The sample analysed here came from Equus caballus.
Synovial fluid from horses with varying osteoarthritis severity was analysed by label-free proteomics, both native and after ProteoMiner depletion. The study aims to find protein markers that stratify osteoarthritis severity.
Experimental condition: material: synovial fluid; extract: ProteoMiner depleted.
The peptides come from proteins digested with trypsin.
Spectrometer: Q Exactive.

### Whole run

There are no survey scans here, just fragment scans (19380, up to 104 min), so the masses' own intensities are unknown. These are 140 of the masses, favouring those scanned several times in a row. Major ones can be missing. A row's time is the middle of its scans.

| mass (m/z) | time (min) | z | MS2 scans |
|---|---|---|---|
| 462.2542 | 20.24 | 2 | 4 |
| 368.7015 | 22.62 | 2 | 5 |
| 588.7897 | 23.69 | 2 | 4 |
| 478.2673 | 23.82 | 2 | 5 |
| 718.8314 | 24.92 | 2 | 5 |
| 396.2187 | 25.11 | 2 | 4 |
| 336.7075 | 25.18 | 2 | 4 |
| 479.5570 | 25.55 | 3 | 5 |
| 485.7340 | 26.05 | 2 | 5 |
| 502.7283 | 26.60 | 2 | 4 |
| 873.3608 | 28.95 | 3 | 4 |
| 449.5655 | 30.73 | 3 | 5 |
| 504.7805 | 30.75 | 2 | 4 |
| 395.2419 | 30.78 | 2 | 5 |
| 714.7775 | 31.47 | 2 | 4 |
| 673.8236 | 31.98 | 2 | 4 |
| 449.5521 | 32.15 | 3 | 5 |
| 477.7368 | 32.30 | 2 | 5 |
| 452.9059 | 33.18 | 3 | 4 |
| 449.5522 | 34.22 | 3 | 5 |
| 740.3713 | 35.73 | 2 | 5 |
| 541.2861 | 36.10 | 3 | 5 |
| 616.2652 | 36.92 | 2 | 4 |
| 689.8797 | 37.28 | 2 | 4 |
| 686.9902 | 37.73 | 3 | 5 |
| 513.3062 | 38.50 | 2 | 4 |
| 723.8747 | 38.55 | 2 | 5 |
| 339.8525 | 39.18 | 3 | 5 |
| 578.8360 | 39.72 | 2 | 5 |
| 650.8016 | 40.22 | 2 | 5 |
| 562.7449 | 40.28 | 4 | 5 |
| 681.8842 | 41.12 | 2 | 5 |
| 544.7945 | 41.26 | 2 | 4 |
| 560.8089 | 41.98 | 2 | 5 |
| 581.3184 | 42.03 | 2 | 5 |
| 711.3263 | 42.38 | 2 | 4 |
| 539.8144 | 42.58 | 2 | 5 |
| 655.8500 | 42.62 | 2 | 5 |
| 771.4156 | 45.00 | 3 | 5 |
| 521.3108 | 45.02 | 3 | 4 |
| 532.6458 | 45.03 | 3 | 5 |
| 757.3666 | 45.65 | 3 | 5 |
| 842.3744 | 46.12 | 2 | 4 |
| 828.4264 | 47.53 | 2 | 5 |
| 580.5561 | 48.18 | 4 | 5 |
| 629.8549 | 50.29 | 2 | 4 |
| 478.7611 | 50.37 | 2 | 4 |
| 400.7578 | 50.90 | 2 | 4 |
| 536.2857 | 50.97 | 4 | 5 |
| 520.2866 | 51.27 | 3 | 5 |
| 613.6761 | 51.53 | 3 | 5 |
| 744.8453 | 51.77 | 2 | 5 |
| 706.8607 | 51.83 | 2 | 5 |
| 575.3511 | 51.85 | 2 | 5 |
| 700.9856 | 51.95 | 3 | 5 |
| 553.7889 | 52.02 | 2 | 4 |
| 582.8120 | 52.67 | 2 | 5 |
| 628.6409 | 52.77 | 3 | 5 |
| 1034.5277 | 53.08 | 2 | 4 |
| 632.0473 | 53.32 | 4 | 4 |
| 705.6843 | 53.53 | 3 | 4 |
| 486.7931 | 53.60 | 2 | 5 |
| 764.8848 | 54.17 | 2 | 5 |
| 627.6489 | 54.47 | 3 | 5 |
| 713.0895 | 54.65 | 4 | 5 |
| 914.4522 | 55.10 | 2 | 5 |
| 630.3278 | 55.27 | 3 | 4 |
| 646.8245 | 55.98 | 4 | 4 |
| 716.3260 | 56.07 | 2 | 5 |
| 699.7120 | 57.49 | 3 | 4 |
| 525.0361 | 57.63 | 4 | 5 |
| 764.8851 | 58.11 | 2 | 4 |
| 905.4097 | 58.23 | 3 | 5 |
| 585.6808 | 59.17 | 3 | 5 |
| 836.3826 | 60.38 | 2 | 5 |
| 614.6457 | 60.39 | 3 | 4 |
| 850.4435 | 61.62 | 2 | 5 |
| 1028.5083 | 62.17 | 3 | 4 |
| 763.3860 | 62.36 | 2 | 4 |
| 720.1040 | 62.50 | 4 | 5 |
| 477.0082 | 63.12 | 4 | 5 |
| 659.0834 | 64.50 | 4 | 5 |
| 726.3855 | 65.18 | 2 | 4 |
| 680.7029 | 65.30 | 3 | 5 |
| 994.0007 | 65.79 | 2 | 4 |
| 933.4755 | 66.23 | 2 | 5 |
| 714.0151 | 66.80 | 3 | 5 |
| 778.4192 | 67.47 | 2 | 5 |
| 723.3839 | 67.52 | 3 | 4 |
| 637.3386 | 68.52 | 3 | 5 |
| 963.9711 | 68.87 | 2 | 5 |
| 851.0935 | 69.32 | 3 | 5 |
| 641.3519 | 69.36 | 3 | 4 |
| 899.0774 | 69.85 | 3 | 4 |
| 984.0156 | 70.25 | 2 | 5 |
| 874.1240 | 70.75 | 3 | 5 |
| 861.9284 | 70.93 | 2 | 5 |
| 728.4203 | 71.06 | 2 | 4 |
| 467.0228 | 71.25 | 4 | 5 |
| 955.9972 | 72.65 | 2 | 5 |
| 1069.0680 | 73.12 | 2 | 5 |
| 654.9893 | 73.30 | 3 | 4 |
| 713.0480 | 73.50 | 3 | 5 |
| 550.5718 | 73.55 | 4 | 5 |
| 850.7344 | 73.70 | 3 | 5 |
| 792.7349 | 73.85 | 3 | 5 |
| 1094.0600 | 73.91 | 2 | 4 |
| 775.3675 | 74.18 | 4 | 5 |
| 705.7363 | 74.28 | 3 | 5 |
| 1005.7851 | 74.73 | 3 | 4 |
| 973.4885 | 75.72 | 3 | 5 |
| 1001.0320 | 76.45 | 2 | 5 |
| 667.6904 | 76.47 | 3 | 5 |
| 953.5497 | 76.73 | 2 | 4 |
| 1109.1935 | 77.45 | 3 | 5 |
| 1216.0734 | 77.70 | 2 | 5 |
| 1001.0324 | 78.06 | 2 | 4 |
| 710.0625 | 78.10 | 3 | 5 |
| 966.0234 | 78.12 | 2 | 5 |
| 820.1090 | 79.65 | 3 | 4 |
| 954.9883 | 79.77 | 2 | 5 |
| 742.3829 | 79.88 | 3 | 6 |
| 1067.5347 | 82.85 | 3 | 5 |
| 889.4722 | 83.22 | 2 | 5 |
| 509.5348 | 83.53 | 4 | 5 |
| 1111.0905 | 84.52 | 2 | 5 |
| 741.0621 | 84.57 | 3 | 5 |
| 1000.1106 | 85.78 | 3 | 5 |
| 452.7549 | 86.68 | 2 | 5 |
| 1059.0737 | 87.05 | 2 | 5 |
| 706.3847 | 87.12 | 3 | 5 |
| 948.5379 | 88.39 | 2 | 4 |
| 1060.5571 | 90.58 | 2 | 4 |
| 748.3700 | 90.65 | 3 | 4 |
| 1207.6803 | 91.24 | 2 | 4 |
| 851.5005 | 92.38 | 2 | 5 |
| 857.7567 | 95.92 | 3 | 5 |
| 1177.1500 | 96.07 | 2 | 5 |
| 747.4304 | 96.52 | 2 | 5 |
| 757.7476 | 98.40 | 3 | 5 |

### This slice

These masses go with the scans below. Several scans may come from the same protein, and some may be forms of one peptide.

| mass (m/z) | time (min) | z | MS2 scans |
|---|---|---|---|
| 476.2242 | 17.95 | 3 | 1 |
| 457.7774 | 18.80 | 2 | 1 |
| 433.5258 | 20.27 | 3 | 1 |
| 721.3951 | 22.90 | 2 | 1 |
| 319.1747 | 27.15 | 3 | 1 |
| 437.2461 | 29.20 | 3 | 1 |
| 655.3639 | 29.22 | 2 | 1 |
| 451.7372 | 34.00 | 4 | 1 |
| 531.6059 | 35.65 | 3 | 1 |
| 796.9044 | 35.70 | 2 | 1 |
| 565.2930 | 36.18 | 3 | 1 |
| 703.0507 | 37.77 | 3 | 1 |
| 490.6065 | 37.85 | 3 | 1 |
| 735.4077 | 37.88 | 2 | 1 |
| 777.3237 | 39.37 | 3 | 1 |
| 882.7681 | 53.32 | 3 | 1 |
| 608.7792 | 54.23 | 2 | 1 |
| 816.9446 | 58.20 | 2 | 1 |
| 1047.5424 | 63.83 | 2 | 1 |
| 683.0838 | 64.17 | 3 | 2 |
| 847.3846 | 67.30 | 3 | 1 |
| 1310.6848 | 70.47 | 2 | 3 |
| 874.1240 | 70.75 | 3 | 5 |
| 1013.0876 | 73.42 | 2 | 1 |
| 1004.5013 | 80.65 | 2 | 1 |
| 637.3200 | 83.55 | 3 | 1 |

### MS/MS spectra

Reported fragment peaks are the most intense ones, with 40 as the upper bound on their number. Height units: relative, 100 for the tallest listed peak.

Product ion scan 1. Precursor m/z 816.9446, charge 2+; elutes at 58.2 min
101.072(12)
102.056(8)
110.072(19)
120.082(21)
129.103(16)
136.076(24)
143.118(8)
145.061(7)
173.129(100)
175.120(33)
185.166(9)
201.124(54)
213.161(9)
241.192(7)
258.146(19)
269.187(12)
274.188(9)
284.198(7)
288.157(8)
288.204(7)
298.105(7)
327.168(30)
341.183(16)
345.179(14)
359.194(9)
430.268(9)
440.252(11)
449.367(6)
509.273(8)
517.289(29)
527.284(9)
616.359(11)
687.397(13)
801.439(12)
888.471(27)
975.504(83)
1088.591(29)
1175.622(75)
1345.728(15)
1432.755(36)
Shortlist:
* TVSGLSLSSNAVGWVR: almost certain
Marked peaks: a2 (173.129); y9 (975.504); y11 (1175.622); b2 (201.124); y14 (1432.755); y1 (175.120); b4-H2O (327.168); y10 (1088.591); y4 (517.289); y8 (888.471); internal-SGL (258.146); y13 (1345.728); b4 (345.179); y6 (687.397); y7 (801.439); y5 (616.359); b5-H2O (440.252); b6-H2O (527.284); y2 (274.188); b3 (288.157); internal-SG (145.061)

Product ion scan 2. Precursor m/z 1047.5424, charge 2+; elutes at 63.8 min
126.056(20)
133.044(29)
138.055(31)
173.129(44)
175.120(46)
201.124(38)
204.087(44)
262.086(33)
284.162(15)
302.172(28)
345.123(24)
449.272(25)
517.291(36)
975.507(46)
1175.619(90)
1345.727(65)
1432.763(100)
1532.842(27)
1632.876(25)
Against scan 1, this peptide measures about 461.20 Da heavier. Shared peaks include that scan's y1, y4, y9, y11, y13 and y14.
Shortlist:
* SLTC(+57.02)TVSGLSLSSNAVGWVR: highly likely
Marked peaks: y14 (1432.763); y11 (1175.619); y13 (1345.727); y1 (175.120); y9 (975.507); a2 (173.129); b2 (201.124); y4 (517.291); internal-TC(+57.02) (262.086); immonium C(cam) (133.044); b3 (302.172); y16 (1632.876); b3-H2O (284.162)

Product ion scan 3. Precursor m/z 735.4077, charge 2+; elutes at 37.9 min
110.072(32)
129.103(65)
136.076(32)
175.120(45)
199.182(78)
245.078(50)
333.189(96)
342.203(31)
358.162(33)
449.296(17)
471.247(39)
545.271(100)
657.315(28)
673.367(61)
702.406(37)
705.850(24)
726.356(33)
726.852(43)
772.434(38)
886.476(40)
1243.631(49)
Shortlist:
* IIDELNVKPDGTR: almost certain
Marked peaks: y5 (545.271); y3 (333.189); a2 (199.182); y6 (673.367); internal-DE (245.078); y11 (1243.631); y1 (175.120); y8 (886.476); b4 (471.247); y7 (772.434); internal-IDE (358.162); b3 (342.203)

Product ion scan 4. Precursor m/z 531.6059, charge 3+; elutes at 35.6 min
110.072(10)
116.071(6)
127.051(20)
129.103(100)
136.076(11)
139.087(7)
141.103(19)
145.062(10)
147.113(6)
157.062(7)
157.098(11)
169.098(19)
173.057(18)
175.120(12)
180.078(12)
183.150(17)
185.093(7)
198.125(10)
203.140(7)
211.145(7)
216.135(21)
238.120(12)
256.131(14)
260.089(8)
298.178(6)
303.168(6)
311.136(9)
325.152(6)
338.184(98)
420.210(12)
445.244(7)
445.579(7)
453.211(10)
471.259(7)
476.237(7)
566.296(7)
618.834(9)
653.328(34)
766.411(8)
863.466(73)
Shortlist:
* GDSPASSKPISIDYR: almost certain
Marked peaks: y2 (338.184); y7 (863.466); y5 (653.328); internal-SK (216.135); internal-PA (169.098); internal-PA-CO (141.103); b2 (173.057); internal-PI-CO (183.150); internal-SPA (256.131); internal-SPA-H2O (238.120); y1 (175.120); internal-SP-CO (157.098); immonium Y (136.076); a2 (145.062); y3 (453.211); internal-SK-H2O (198.125); y11++ (618.834); y6 (766.411); b3 (260.089); y12+++ iso1 (445.579); internal-SP (185.093); y4 (566.296); y12+++ (445.244); internal-PI (211.145); internal-PASSK (471.259); internal-SSK (303.168); internal-PIS (298.178)

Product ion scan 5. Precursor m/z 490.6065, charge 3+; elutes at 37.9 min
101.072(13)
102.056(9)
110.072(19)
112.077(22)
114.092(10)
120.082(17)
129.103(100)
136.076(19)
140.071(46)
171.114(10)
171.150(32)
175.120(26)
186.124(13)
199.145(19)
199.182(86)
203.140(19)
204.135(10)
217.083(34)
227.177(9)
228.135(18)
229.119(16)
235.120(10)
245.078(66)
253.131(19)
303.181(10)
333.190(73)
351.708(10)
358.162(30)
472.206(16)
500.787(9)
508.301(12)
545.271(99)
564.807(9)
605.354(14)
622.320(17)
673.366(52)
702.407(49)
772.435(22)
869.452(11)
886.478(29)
Same neutral mass as scan 3, at another charge and at about the same time. Recurring here: scan 3's y1, y3, y5, y6, y7 and y8.
Shortlist:
* IIDELNVKPDGTR: almost certain
Marked peaks: y5 (545.271); a2 (199.182); y3 (333.190); y6 (673.366); internal-IDE (358.162); y8 (886.478); y1 (175.120); y7 (772.435); y11++ (622.320); internal-DELN (472.206); y8-NH3 (869.452); y10++ (564.807); immonium E (102.056); b2 (227.177)

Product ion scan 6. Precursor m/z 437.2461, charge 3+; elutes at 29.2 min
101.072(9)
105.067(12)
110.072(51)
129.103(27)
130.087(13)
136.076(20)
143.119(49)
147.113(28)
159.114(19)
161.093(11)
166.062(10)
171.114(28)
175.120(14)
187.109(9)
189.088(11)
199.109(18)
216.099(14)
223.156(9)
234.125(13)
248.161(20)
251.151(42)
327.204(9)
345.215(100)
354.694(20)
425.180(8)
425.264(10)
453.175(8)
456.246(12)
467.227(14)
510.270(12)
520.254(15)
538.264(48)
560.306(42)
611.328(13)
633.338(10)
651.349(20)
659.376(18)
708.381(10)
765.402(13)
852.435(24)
Shortlist:
* LHTDALVSQPTK: almost certain
Marked peaks: y3 (345.215); immonium H (110.072); b5 (538.264); b2 (251.151); y5 (560.306); y1 (147.113); internal-PT-CO (171.114); y1-H2O (129.103); y2 (248.161); b6 (651.349); internal-VS-CO (159.114); y6 (659.376); internal-PT (199.109); b5-H2O (520.254); b4 (467.227); internal-SQ (216.099); y1-NH3 (130.087); y4-NH3 (456.246); a5 (510.270); b6-H2O (633.338); internal-VS (187.109); a2 (223.156); immonium Q (101.072); y3-H2O (327.204); internal-HTDA (425.180)

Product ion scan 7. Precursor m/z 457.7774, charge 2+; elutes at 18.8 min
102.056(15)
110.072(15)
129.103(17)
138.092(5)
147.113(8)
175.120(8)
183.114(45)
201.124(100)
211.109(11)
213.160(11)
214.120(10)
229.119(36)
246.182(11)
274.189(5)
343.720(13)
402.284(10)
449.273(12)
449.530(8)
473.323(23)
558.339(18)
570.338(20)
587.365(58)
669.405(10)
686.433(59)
Shortlist:
* EVVNAVRK: almost certain
Marked peaks: a2 (201.124); y6 (686.433); y5 (587.365); b2 (229.119); y4 (473.323); y5-NH3 (570.338); y1-H2O (129.103); a1 (102.056); y6++ (343.720); b2-H2O (211.109); y3 (402.284); internal-VN (214.120); y6-NH3 (669.405); y1 (147.113)

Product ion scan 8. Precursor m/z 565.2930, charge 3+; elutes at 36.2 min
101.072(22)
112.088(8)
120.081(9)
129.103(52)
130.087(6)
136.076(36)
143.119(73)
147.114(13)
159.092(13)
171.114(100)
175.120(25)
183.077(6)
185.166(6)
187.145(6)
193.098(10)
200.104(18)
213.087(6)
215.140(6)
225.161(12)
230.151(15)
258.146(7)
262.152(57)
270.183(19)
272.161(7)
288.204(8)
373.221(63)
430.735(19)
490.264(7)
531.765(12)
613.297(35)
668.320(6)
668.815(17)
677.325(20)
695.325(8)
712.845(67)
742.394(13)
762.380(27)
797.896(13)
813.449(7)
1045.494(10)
Shortlist:
* VAVAQYSDDVRVESR: almost certain
Marked peaks: b2 (171.114); a2 (143.119); y12++ (712.845); y6++ (373.221); y2 (262.152); immonium Y (136.076); y10++ (613.297); y13++ (762.380); y1 (175.120); immonium Q (101.072); y11++ (677.325); b3 (270.183); y7++ (430.735); internal-AQ (200.104); y11-NH3++ (668.815); y14++ (797.896); y9++ (531.765); y9-NH3 (1045.494); immonium R-NH3 (112.088); y4 (490.264); y11-H2O++ (668.320)

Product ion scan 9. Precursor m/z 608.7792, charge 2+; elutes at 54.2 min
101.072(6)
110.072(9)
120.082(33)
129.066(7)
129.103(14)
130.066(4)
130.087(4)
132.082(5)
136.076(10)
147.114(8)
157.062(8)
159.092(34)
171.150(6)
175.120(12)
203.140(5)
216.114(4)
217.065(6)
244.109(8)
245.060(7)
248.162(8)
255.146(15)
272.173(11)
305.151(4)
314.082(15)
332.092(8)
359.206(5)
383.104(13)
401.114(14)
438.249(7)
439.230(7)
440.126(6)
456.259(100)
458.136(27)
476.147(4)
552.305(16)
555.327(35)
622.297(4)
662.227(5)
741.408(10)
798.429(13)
Shortlist:
* QDSDSDLSPPR: less likely
Marked peaks: y4 (456.259); y5-NH3 (552.305); y2-NH3 (255.146); y1 (175.120); y2 (272.173); y4-H2O (438.249); y4-NH3 (439.230); a1 (101.072)

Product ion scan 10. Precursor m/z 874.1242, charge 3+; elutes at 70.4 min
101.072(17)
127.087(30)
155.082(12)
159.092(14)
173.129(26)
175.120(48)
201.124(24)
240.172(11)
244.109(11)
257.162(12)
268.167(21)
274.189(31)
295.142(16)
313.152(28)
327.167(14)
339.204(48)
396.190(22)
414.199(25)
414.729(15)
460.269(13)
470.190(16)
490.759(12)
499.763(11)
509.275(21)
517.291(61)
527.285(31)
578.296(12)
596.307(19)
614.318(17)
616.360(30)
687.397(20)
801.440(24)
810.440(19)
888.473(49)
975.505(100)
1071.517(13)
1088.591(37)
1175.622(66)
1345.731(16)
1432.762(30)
Relative to scan 2, the neutral mass is about 526.28 Da heavier. Shared peaks include that scan's y1, y4, y9, y11, y13 and y14.
Shortlist:
* PSQTLSLTC(+57.02)TVSGLSLSSNAVGWVR: almost certain
Marked peaks: y9 (975.505); y11 (1175.622); y4 (517.291); y8 (888.473); y1 (175.120); y10 (1088.591); y2 (274.189); b5 (527.285); y14 (1432.762); y5 (616.360); b3 (313.152); internal-LS-CO (173.129); b4 (414.199); y7 (801.440); internal-LS (201.124); b4-H2O (396.190); b5-H2O (509.275); y6 (687.397); b6-H2O (596.307); b8-H2O (810.440); immonium Q (101.072); b6 (614.318); b3-H2O (295.142); y13 (1345.731); immonium W (159.092); b10-H2O (1071.517); y3 (460.269); y2-NH3 (257.162); internal-GW (244.109)

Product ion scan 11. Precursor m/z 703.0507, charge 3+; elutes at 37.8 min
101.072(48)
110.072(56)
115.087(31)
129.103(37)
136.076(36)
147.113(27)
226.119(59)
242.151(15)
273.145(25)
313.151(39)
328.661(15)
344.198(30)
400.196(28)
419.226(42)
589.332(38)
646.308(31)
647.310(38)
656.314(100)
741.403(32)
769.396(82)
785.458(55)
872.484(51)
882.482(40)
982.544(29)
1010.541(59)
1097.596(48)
Shortlist:
* RQDQQIIQPQSPVAVGQSK: almost certain
Marked peaks: b5 (656.314); b6 (769.396); b8 (1010.541); internal-QP (226.119); y8 (785.458); y9 (872.484); y11 (1097.596); immonium Q (101.072); y4 (419.226); b7 (882.482); internal-PQS (313.151); y6 (589.332); y1-H2O (129.103); a6 (741.403); y3-H2O (344.198); y10-H2O (982.544); b3 (400.196); y1 (147.113); b5++ (328.661); internal-QI (242.151)

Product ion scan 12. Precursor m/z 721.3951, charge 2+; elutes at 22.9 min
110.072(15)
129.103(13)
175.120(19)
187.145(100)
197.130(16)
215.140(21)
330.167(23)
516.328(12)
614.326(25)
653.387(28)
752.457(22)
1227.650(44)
Shortlist:
* TLSGTTEVHVNKR: highly likely
Marked peaks: a2 (187.145); y11 (1227.650); y5 (653.387); y11++ (614.326); internal-TEV (330.167); y6 (752.457); b2 (215.140); y1 (175.120); b2-H2O (197.130); immonium H (110.072); y4 (516.328)

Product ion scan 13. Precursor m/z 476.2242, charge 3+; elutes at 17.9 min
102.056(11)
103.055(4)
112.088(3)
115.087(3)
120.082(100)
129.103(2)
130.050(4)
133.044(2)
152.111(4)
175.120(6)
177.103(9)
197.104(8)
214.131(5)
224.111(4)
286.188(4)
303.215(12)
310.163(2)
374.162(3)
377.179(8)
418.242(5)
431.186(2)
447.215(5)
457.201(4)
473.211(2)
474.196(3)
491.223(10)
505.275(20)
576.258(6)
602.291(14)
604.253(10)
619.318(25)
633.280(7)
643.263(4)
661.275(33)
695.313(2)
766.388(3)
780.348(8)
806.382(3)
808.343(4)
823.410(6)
Shortlist:
* GRC(+57.02)TEGFNSDRK: almost certain
Marked peaks: immonium F (120.082); b6 (661.275); y5 (619.318); y4 (505.275); y5-NH3 (602.291); y2 (303.215); immonium E (102.056); b5 (604.253); b2-NH3 (197.104); a7 (780.348); a6 (633.280); a5 (576.258); y7 (823.410); b2 (214.131); y3 (418.242); b7 (808.343); y2++ (152.111); b4-H2O (457.201); b6-H2O (643.263); y2-NH3 (286.188); y7-NH3 (806.382); immonium R-NH3 (112.088); y6 (766.388); b3 (374.162); y5++ (310.163); immonium C(cam) (133.044); internal-NSDR (473.211); y1-H2O (129.103)

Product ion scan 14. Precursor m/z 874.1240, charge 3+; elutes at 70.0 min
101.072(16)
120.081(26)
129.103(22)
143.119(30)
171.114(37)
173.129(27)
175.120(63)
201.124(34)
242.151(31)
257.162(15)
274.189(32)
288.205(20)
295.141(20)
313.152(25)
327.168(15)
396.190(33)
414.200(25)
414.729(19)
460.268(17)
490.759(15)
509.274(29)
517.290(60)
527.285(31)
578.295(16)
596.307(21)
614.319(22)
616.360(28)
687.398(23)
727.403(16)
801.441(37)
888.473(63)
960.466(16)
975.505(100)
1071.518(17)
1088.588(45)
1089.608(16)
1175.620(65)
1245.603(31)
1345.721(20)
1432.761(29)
Same precursor as scan 10 and at about the same time. The peaks in common include scan 10's y6, y7, y8, y9, y10, y11, y13 and y14.
Shortlist:
* PSQTLSLTC(+57.02)TVSGLSLSSNAVGWVR: almost certain
Marked peaks: y9 (975.505); y11 (1175.620); y1 (175.120); y8 (888.473); y4 (517.290); y10 (1088.588); y7 (801.441); internal-GL (171.114); internal-LS (201.124); b4-H2O (396.190); y2 (274.189); b5 (527.285); internal-GL-CO (143.119); b5-H2O (509.274); y14 (1432.761); y5 (616.360); internal-LS-CO (173.129); b3 (313.152); b4 (414.200); y6 (687.398); b6 (614.319); b6-H2O (596.307); b3-H2O (295.141); y13 (1345.721); b10-H2O (1071.518); y3 (460.268); b7 (727.403); immonium Q (101.072); y2-NH3 (257.162)

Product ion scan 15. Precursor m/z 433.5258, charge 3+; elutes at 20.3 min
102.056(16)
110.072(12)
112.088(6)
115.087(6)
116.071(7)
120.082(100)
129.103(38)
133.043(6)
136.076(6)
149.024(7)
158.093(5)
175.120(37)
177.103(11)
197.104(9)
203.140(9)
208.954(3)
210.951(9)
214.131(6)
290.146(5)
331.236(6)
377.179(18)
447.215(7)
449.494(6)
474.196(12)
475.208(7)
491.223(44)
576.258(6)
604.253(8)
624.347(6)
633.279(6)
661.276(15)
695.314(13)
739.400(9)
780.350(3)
Relative to scan 13, the neutral mass is about 128.10 Da lighter. The peaks in common include scan 13's b2, b5 and b6. Shifted by that mass: scan 13's y2 to 175.120 (y1 here), y3 to 290.146 (y2 here), y4 to 377.179 (y3 here), y5 to 491.223 (y4 here), y7 to 695.314 (y6 here).
Shortlist:
* GRC(+57.02)TEGFNSDR: almost certain
Marked peaks: immonium F (120.082); y4 (491.223); y1 (175.120); y3 (377.179); immonium E (102.056); b6 (661.276); y6 (695.314); y4-NH3 (474.196); b2-NH3 (197.104); b5 (604.253); a4 (447.215); b4 (475.208); b2 (214.131); immonium R-NH3 (112.088); a6 (633.279); a5 (576.258); immonium C(cam) (133.043); y2 (290.146); y1-NH3 (158.093)

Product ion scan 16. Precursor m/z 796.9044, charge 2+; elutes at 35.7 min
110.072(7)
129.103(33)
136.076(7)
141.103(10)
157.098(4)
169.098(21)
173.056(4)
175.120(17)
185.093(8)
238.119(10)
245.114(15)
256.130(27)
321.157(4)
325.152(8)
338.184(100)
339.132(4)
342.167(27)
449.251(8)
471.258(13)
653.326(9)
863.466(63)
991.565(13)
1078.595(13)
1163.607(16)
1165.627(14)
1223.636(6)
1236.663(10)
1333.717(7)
The same neutral mass as scan 4, in a different charge state and at about the same time. Shared peaks include that scan's b2, y1, y2, y5 and y7.
Shortlist:
* GDSPASSKPISIDYR: almost certain
Marked peaks: y2 (338.184); y7 (863.466); internal-SPA (256.130); internal-PA (169.098); y1 (175.120); y10 (1165.627); y8 (991.565); internal-PASSK (471.258); y9 (1078.595); internal-SPA-H2O (238.119); internal-PA-CO (141.103); y11 (1236.663); y5 (653.326); internal-SP (185.093); y12 (1333.717); immonium Y (136.076); internal-SP-CO (157.098); b4-H2O (339.132); b2 (173.056); y2-NH3 (321.157)

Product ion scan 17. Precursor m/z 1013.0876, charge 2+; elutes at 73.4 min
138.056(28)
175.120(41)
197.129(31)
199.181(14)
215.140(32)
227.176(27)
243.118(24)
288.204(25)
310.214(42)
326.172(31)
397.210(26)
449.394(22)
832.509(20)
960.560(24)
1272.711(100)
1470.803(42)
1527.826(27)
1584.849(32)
Shortlist:
* LTLLGGPTPNTGAALNFVLR: highly likely
Marked peaks: y12 (1272.711); y14 (1470.803); b3-H2O (310.214); y1 (175.120); b2 (215.140); y16 (1584.849); b2-H2O (197.129); y15 (1527.826); internal-LL (227.176); y2 (288.204); y9 (960.560); y7 (832.509); internal-LL-CO (199.181)

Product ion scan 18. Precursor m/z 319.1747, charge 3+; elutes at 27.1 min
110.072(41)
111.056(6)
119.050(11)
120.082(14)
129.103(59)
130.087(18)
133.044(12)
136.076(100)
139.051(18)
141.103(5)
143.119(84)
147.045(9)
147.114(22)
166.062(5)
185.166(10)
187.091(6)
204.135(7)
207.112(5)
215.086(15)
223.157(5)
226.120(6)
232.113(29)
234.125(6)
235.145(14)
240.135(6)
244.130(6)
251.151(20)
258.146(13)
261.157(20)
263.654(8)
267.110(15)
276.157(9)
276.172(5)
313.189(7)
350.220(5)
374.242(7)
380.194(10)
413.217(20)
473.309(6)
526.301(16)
Shortlist:
* (+57.02)-LC(+57.02)VLHEK: highly likely
Marked peaks: a1 (143.119); y1-H2O (129.103); immonium H (110.072); y1 (147.114); y3 (413.217); y1-NH3 (130.087); y4 (526.301); y2-H2O (258.146); immonium C(cam) (133.044); internal-LHE (380.194); y2 (276.157); y4++ (263.654); y5++ (313.189); y3++ (207.112); internal-VLH (350.220)

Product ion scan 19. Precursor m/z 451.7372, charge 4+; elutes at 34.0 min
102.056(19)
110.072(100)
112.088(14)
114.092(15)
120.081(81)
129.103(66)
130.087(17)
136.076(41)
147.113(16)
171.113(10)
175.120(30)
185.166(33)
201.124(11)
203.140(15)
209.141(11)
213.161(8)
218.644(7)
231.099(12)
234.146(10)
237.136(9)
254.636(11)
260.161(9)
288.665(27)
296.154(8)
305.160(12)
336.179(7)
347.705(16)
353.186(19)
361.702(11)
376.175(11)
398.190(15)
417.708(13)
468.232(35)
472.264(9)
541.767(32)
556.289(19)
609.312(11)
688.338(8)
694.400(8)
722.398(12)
Shortlist:
* HVRDTLFTEESGTRR: almost certain
Marked peaks: immonium H (110.072); immonium F (120.081); y8++ (468.232); y9++ (541.767); y1 (175.120); y5++ (288.665); immonium E (102.056); y6++ (353.186); y14+++ (556.289); immonium R-NH3 (112.088); y7++ (417.708); b5++ (305.160); b6 (722.398); internal-TE (231.099); b6++ (361.702); b4++ (254.636); b5 (609.312); a2 (209.141); b2 (237.136); y4-NH3 (472.264); a6 (694.400); y6-NH3 (688.338); b5-H2O++ (296.154)

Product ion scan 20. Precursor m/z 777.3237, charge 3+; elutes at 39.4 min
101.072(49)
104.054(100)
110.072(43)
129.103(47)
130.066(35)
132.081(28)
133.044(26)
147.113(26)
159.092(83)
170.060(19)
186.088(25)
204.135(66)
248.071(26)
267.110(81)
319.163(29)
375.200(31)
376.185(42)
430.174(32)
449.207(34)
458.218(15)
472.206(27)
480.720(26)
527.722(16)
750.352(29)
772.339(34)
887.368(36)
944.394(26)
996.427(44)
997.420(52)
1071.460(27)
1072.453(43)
Shortlist:
* WDRQGENGQMMSC(+57.02)TC(+57.02)LGN(+0.98)GK: more likely than not
* WDRQGEN(+0.98)GQMMSC(+57.02)TC(+57.02)LGNGK: less likely
These differ only in where the modification sits.
Marked peaks under the best match: immonium M (104.054); immonium W (159.092); y2 (204.135); y9 (997.420); immonium Q (101.072); y1-H2O (129.103); y19++ (1072.453); y4 (376.185); b6 (772.339); y7 (750.352); y3 (319.163); b9 (1071.460); b8++ (472.206); y1 (147.113); internal-SC(+57.02) (248.071); immonium C(cam) (133.044); internal-QG (186.088); b9-NH3++ (527.722); b3 (458.218)

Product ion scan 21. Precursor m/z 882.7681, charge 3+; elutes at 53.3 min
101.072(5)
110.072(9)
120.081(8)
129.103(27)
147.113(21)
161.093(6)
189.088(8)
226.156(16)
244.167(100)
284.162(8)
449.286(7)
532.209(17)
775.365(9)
Shortlist:
* TSLQDFHLDEERTVTVPTMSDPK: about even
Marked peaks: y2 (244.167); y1-H2O (129.103); y1 (147.113); internal-PTMSD (532.209); y2-H2O (226.156); y7 (775.365); immonium H (110.072); b3-H2O (284.162); immonium F (120.081); b2 (189.088); a2 (161.093); immonium Q (101.072)

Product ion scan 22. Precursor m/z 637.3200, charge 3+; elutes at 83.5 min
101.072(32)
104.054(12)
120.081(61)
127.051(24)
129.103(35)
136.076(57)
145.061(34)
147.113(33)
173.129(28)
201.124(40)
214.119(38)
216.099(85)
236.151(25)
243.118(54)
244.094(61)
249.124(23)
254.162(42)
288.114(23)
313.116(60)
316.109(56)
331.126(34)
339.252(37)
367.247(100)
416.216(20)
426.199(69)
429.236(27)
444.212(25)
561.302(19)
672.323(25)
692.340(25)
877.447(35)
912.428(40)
Shortlist:
* (+57.02)-DASLLDVVQGYMQQASK: more likely than not
Marked peaks: a2 (216.099); b4-H2O (426.199); b2 (244.094); b3-H2O (313.116); immonium Y (136.076); y8 (912.428); internal-SL (201.124); y1-H2O (129.103); b3 (331.126); a1 (145.061); y1 (147.113); immonium Q (101.072); internal-SL-CO (173.129); internal-SLLD (429.236); y6 (692.340); b6 (672.323); b4 (444.212); y4-NH3 (416.216); y5 (561.302); immonium M (104.054)

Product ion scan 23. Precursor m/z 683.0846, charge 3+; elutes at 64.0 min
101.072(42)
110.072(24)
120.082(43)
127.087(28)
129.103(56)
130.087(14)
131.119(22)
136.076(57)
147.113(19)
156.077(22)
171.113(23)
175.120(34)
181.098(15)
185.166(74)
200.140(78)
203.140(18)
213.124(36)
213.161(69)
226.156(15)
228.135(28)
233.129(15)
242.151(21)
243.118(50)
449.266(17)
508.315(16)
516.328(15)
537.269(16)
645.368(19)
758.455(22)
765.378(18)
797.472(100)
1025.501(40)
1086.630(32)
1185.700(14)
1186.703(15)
Shortlist:
* IVLQPPTIVTQVIEVNKR: highly likely
Marked peaks: y14++ (797.472); a2 (185.166); b2 (213.161); immonium Q (101.072); y1 (175.120); y9 (1086.630); y6 (758.455); y5 (645.368); internal-PPTIV (508.315); y10 iso1 (1186.703); y4 (516.328); y10 (1185.700)

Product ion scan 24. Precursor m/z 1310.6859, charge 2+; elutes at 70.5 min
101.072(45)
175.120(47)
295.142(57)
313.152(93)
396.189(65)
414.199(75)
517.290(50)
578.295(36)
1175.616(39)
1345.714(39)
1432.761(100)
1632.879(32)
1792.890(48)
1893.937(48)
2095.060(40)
Same neutral mass as scan 10, in a different charge state and at about the same time. Recurring here: that scan's b3, b4, y1, y4, y11, y13 and y14.
Shortlist:
* PSQTLSLTC(+57.02)TVSGLSLSSNAVGWVR: highly likely
Marked peaks: y14 (1432.761); b3 (313.152); b4 (414.199); b4-H2O (396.189); b3-H2O (295.142); y4 (517.290); y18 (1893.937); y17 (1792.890); y1 (175.120); immonium Q (101.072); y11 (1175.616); y13 (1345.714); y16 (1632.879)

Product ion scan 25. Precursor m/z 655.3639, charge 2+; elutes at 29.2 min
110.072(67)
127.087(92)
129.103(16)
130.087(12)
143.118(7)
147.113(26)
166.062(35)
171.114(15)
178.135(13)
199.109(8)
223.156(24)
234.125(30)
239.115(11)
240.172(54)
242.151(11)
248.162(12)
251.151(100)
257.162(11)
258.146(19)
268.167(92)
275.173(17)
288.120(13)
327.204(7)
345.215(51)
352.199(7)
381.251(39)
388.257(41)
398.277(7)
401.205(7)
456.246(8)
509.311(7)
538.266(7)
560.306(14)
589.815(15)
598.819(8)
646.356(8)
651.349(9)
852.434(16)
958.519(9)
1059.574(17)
The same neutral mass as scan 6, in a different charge state and at about the same time. The peaks in common include that scan's b2, b5, b6, y1, y2, y3 and y5.
Shortlist:
* LHTDALVSQPTK: almost certain
Marked peaks: b2 (251.151); immonium H (110.072); y3 (345.215); y1 (147.113); a2 (223.156); y10 (1059.574); y1-H2O (129.103); y11-H2O++ (589.815); internal-PT-CO (171.114); y5 (560.306); internal-TDA (288.120); y2 (248.162); y1-NH3 (130.087); internal-HT (239.115); b6 (651.349); y9 (958.519); precursor-H2O++ (646.356); y11++ (598.819); y4-NH3 (456.246); internal-PT (199.109); internal-TDAL (401.205); b3 (352.199); b5 (538.266); y3-H2O (327.204)

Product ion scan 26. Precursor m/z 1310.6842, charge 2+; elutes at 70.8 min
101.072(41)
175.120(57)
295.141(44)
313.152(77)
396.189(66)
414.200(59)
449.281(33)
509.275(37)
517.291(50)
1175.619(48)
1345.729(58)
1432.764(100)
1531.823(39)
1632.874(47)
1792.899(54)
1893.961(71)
Same neutral mass as scan 10, at another charge and at about the same time. The peaks in common include scan 10's b3, b4, y1, y4, y11, y13 and y14.
Shortlist:
* PSQTLSLTC(+57.02)TVSGLSLSSNAVGWVR: highly likely
Marked peaks: y14 (1432.764); b3 (313.152); y18 (1893.961); b4-H2O (396.189); b4 (414.200); y13 (1345.729); y1 (175.120); y17 (1792.899); y4 (517.291); y11 (1175.619); y16 (1632.874); b3-H2O (295.141); immonium Q (101.072); y15 (1531.823); b5-H2O (509.275)

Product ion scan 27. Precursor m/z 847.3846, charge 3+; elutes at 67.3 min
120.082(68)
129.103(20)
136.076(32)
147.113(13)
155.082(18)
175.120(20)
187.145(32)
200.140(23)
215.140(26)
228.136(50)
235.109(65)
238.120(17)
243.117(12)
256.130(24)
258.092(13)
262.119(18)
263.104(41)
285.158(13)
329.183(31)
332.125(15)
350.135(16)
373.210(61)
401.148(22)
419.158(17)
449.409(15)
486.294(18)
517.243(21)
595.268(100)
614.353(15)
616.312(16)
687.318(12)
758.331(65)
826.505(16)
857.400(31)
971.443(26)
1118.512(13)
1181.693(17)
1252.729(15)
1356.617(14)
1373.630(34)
Shortlist:
* DFSSVQGVSMEPGTFNVYPC(+57.02)YR: highly likely
Marked peaks: y4 (595.268); immonium F (120.082); a2 (235.109); y5 (758.331); internal-VQ (228.136); b2 (263.104); y11 (1373.630); immonium Y (136.076); y6 (857.400); y7 (971.443); internal-PGT (256.130); internal-VQ-CO (200.140); internal-PGTFN (517.243); y1 (175.120); internal-PG (155.082); internal-FN (262.119); internal-PGT-H2O (238.120); b4-H2O (419.158); internal-PGTFNV (616.312); b3 (350.135); b3-H2O (332.125); y11-NH3 (1356.617); internal-PC(+57.02) (258.092); internal-VQG (285.158); y8 (1118.512); y11++ (687.318)
Probable co-eluting peptide: TLNLAQNLLVQLPEK (2+), giving y1 (147.113); b2 (215.140); b3 (329.183); y3 (373.210); y4 (486.294); y5 (614.353); y7 (826.505); y10 (1181.693); y11 (1252.729)

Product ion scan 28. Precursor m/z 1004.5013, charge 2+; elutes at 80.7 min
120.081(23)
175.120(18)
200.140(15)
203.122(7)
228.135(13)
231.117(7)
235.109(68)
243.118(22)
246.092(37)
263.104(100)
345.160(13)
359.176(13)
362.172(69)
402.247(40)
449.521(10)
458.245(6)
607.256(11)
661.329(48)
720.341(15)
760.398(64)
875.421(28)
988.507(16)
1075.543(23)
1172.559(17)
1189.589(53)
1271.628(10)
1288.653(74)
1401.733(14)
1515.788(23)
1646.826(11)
Shortlist:
* DFVMNIVNSLDVGSDNIR: almost certain
Marked peaks: b2 (263.104); y12 (1288.653); b3 (362.172); a2 (235.109); y7 (760.398); y11 (1189.589); y6 (661.329); y3 (402.247); internal-MN (246.092); y8 (875.421); y14 (1515.788); y10 (1075.543); immonium F (120.081); y1 (175.120); y11-NH3 (1172.559); y9 (988.507); internal-NI-CO (200.140); b6 (720.341); y13 (1401.733); internal-NI (228.135); internal-MNI (359.176); internal-VMN (345.160); y15 (1646.826); b5 (607.256); y12-NH3 (1271.628); internal-VM-CO (203.122); internal-VM (231.117); internal-VMNI (458.245)

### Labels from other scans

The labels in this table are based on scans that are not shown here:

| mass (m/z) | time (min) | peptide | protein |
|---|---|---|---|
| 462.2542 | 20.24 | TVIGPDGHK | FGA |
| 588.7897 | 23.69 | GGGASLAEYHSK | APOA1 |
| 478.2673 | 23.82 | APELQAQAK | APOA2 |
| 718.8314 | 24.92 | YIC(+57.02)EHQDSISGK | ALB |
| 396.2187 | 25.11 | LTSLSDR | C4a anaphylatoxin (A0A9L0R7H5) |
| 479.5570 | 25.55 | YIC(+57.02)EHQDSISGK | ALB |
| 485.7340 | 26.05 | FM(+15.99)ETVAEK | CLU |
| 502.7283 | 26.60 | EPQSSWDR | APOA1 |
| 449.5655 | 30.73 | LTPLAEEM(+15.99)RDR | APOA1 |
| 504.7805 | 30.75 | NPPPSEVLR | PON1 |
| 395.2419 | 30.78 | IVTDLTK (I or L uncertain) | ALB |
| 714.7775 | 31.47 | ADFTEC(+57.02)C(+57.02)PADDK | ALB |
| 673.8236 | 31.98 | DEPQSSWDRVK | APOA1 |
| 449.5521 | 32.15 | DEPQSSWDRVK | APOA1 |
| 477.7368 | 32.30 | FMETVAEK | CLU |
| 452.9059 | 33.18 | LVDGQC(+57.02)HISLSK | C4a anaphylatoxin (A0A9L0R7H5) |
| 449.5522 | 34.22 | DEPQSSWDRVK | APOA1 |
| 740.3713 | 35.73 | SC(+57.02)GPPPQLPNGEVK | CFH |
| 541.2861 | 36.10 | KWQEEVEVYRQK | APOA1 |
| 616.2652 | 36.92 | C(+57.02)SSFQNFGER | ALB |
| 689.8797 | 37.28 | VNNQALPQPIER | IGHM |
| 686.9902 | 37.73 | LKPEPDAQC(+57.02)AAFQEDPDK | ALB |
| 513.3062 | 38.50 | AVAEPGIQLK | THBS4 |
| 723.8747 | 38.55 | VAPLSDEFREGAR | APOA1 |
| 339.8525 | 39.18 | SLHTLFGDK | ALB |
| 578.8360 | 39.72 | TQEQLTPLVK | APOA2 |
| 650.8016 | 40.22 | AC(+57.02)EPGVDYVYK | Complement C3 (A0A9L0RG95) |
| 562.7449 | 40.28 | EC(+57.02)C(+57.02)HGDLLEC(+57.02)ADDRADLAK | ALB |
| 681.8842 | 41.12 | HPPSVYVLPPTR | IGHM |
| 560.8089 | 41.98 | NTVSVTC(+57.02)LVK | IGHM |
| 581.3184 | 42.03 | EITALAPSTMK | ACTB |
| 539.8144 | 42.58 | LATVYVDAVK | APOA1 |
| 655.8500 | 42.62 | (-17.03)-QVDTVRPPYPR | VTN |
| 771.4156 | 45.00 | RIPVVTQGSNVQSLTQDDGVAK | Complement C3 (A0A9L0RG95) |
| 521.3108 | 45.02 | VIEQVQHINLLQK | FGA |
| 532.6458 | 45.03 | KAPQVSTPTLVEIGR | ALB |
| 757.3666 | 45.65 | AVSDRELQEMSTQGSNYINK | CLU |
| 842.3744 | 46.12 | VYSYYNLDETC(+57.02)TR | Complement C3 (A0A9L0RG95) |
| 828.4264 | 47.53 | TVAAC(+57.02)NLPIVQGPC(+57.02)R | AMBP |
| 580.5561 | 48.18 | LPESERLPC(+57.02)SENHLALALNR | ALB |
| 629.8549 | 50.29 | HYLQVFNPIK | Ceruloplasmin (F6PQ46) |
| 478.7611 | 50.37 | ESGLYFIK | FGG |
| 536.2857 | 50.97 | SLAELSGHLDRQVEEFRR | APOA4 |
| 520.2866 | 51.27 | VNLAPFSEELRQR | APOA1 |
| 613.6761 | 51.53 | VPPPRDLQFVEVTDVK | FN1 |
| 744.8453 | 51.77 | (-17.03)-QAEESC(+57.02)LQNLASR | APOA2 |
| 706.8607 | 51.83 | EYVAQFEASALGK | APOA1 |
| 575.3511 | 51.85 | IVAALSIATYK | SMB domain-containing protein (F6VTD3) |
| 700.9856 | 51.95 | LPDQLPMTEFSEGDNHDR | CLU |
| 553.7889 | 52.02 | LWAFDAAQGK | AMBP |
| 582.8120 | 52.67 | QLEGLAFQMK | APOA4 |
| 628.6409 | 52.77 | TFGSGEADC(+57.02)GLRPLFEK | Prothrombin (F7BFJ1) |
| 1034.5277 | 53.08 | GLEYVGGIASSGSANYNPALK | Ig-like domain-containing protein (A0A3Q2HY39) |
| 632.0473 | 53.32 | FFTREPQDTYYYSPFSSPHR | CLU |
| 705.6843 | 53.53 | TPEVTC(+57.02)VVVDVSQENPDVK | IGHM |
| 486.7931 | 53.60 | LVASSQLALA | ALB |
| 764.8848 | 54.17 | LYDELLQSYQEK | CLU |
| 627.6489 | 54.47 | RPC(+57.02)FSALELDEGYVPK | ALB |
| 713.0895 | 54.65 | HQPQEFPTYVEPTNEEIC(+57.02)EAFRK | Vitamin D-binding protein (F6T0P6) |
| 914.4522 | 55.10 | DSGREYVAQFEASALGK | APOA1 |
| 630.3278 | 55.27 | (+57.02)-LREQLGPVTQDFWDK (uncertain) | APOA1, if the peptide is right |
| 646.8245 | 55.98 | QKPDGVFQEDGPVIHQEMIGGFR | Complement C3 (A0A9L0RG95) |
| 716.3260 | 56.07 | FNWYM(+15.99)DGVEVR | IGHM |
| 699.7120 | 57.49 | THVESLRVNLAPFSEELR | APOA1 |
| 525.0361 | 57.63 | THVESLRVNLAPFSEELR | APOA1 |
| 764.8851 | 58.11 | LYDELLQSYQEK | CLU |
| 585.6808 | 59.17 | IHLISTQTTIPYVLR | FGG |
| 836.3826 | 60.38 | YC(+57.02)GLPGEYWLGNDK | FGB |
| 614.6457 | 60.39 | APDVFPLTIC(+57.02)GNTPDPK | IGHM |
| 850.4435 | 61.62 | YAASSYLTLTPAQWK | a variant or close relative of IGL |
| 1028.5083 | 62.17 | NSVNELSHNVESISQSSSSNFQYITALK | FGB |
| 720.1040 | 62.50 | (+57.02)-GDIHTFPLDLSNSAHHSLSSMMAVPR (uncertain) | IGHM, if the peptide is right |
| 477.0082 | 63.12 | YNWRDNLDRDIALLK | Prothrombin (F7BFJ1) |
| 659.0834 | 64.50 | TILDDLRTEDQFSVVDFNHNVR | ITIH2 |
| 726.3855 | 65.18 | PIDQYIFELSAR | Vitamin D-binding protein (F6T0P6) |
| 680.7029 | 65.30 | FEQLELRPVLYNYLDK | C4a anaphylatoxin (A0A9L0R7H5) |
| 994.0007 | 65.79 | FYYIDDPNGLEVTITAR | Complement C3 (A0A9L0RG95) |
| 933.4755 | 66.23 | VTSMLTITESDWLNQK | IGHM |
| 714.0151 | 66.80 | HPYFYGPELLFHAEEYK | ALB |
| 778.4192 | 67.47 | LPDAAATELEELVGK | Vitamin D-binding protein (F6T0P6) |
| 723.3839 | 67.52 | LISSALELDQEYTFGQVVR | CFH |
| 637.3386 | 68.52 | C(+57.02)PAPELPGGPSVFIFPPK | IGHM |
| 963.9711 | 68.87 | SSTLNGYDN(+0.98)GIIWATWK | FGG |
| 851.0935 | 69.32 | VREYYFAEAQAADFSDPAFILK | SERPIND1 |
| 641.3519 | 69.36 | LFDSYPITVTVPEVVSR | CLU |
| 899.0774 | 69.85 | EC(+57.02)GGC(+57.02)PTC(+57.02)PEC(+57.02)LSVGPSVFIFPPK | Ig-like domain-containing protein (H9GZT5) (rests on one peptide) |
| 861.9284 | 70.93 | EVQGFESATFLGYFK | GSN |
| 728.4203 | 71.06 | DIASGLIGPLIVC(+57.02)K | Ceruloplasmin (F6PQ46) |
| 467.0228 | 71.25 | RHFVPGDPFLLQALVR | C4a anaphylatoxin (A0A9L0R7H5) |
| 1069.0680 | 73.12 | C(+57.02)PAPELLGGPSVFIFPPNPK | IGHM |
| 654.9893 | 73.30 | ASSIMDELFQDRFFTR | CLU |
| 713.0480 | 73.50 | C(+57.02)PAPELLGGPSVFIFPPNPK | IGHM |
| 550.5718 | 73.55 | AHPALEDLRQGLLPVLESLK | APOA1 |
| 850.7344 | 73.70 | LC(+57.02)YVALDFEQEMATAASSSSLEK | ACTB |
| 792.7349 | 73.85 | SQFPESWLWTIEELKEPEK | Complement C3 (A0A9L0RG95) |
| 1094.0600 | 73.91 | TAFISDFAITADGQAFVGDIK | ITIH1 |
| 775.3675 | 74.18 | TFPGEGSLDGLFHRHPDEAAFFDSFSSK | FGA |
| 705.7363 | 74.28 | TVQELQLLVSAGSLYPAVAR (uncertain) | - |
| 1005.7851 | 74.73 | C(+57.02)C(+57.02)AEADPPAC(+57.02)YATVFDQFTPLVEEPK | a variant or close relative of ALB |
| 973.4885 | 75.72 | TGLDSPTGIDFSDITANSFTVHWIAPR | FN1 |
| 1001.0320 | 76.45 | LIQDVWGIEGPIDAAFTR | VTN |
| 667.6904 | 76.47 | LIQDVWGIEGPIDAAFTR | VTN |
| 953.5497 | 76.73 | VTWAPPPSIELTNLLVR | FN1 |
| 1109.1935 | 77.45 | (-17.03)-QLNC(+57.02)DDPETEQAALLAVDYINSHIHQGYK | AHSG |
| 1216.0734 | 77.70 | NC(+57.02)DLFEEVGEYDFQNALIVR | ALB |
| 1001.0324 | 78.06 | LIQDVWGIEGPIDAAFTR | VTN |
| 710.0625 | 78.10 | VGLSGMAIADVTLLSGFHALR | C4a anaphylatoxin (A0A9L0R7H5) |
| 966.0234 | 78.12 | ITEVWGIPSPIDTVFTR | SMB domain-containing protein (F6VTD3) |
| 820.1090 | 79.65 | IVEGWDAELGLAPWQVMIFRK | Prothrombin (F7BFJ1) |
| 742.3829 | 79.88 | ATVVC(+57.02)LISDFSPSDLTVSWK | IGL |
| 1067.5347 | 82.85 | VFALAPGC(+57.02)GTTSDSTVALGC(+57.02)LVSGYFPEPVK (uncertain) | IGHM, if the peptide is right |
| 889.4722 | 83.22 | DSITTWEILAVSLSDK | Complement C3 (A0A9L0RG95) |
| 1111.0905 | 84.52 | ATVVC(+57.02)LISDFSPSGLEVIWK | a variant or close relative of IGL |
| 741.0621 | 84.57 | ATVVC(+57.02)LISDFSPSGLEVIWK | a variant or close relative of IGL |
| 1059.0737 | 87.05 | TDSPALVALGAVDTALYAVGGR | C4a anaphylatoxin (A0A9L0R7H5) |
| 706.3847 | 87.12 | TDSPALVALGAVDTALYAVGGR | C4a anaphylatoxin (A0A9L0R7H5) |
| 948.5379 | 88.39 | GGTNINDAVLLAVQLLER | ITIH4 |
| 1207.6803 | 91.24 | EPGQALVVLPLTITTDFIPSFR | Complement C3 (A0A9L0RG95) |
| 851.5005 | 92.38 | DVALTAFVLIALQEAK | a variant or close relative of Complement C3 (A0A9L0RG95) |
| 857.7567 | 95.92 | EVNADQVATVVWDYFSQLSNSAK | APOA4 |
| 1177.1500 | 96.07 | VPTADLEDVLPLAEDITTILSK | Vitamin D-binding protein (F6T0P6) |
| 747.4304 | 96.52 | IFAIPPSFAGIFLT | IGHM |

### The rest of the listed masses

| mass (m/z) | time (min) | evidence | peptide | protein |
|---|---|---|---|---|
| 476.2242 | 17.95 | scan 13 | GRC(+57.02)TEGFNSDRK | VTN |
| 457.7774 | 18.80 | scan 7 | EVVNAVRK | COL6A3 |
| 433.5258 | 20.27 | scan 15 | GRC(+57.02)TEGFNSDR | VTN |
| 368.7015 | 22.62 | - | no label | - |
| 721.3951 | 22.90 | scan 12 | TLSGTTEVHVNKR | COL6A3 |
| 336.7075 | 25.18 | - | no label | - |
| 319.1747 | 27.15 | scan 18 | (+57.02)-LC(+57.02)VLHEK | ALB |
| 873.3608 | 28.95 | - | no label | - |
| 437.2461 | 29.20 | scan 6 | LHTDALVSQPTK | COL14A1 |
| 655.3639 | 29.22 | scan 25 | LHTDALVSQPTK | COL14A1 |
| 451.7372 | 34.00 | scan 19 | HVRDTLFTEESGTRR | COL14A1 |
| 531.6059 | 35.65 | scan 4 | GDSPASSKPISIDYR | FN1 |
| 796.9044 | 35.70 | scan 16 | GDSPASSKPISIDYR | FN1 |
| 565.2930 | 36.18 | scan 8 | VAVAQYSDDVRVESR | COL6A3 |
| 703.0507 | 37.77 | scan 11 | RQDQQIIQPQSPVAVGQSK | FN1 |
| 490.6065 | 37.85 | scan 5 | IIDELNVKPDGTR | COL6A3 |
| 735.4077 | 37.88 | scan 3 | IIDELNVKPDGTR | COL6A3 |
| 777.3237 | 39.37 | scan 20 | WDRQGENGQMMSC(+57.02)TC(+57.02)LGN(+0.98)GK (site uncertain) | FN1 |
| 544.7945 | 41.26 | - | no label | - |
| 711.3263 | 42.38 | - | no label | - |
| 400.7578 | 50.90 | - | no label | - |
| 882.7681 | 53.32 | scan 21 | TSLQDFHLDEERTVTVPTMSDPK (uncertain) | SERPINF1, if the peptide is right |
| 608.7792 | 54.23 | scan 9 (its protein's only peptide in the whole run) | QDSDSDLSPPR (only a guess) | BUD13, if the peptide is right (rests on one peptide) |
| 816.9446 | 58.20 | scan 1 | TVSGLSLSSNAVGWVR | Ig-like domain-containing protein (A0A3Q2HY39) |
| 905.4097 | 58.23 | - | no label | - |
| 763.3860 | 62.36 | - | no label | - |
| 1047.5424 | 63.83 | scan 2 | SLTC(+57.02)TVSGLSLSSNAVGWVR | Ig-like domain-containing protein (A0A3Q2HY39) |
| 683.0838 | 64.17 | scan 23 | IVLQPPTIVTQVIEVNKR | COL6A3 |
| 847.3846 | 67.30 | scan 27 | DFSSVQGVSMEPGTFNVYPC(+57.02)YR | COL14A1 |
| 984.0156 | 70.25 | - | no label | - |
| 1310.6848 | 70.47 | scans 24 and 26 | PSQTLSLTC(+57.02)TVSGLSLSSNAVGWVR | Ig-like domain-containing protein (A0A3Q2HY39) |
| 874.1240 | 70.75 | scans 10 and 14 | PSQTLSLTC(+57.02)TVSGLSLSSNAVGWVR | Ig-like domain-containing protein (A0A3Q2HY39) |
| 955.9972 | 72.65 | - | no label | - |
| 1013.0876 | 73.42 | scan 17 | LTLLGGPTPNTGAALNFVLR | COL6A3 |
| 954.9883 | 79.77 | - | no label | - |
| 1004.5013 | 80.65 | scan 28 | DFVMNIVNSLDVGSDNIR | COL6A3 |
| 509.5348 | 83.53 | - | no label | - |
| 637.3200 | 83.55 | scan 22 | (+57.02)-DASLLDVVQGYMQQASK (uncertain) | APOC3, if the peptide is right |
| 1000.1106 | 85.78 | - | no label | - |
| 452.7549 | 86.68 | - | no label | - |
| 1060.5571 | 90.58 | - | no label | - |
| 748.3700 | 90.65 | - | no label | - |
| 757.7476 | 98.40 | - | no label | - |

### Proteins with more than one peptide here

- Scans 1, 2, 10, 14, 24 and 26: 3 peptides of Ig-like domain-containing protein (A0A3Q2HY39). These scans cover residues 33-57 of its 173 residues.
- Scans 3, 5, 7, 8, 12, 17, 23 and 28: 7 peptides of Collagen alpha-3(VI) chain (COL6A3, A0A5F5PTP6). These scans cover residues 533-550, 613-620, 732-744, 766-783, 968-995 and 1204-1223 of its 3273 residues.
- Scans 4, 11, 16 and 20: 3 peptides of Fibronectin (FN1, Q28377). These scans cover residues 31-49, 1616-1630 and 2355-2374 of its 2477 residues.
- Scans 6, 19, 25 and 27: 3 peptides of Collagen alpha-1(XIV) chain (COL14A1, A0A9L0RD15). These scans cover residues 1118-1132 and 1242-1275 of its 1796 residues.
- Scans 13 and 15: 2 peptides of Vitronectin (VTN, F6V881). These scans cover residues 26-37 of its 485 residues.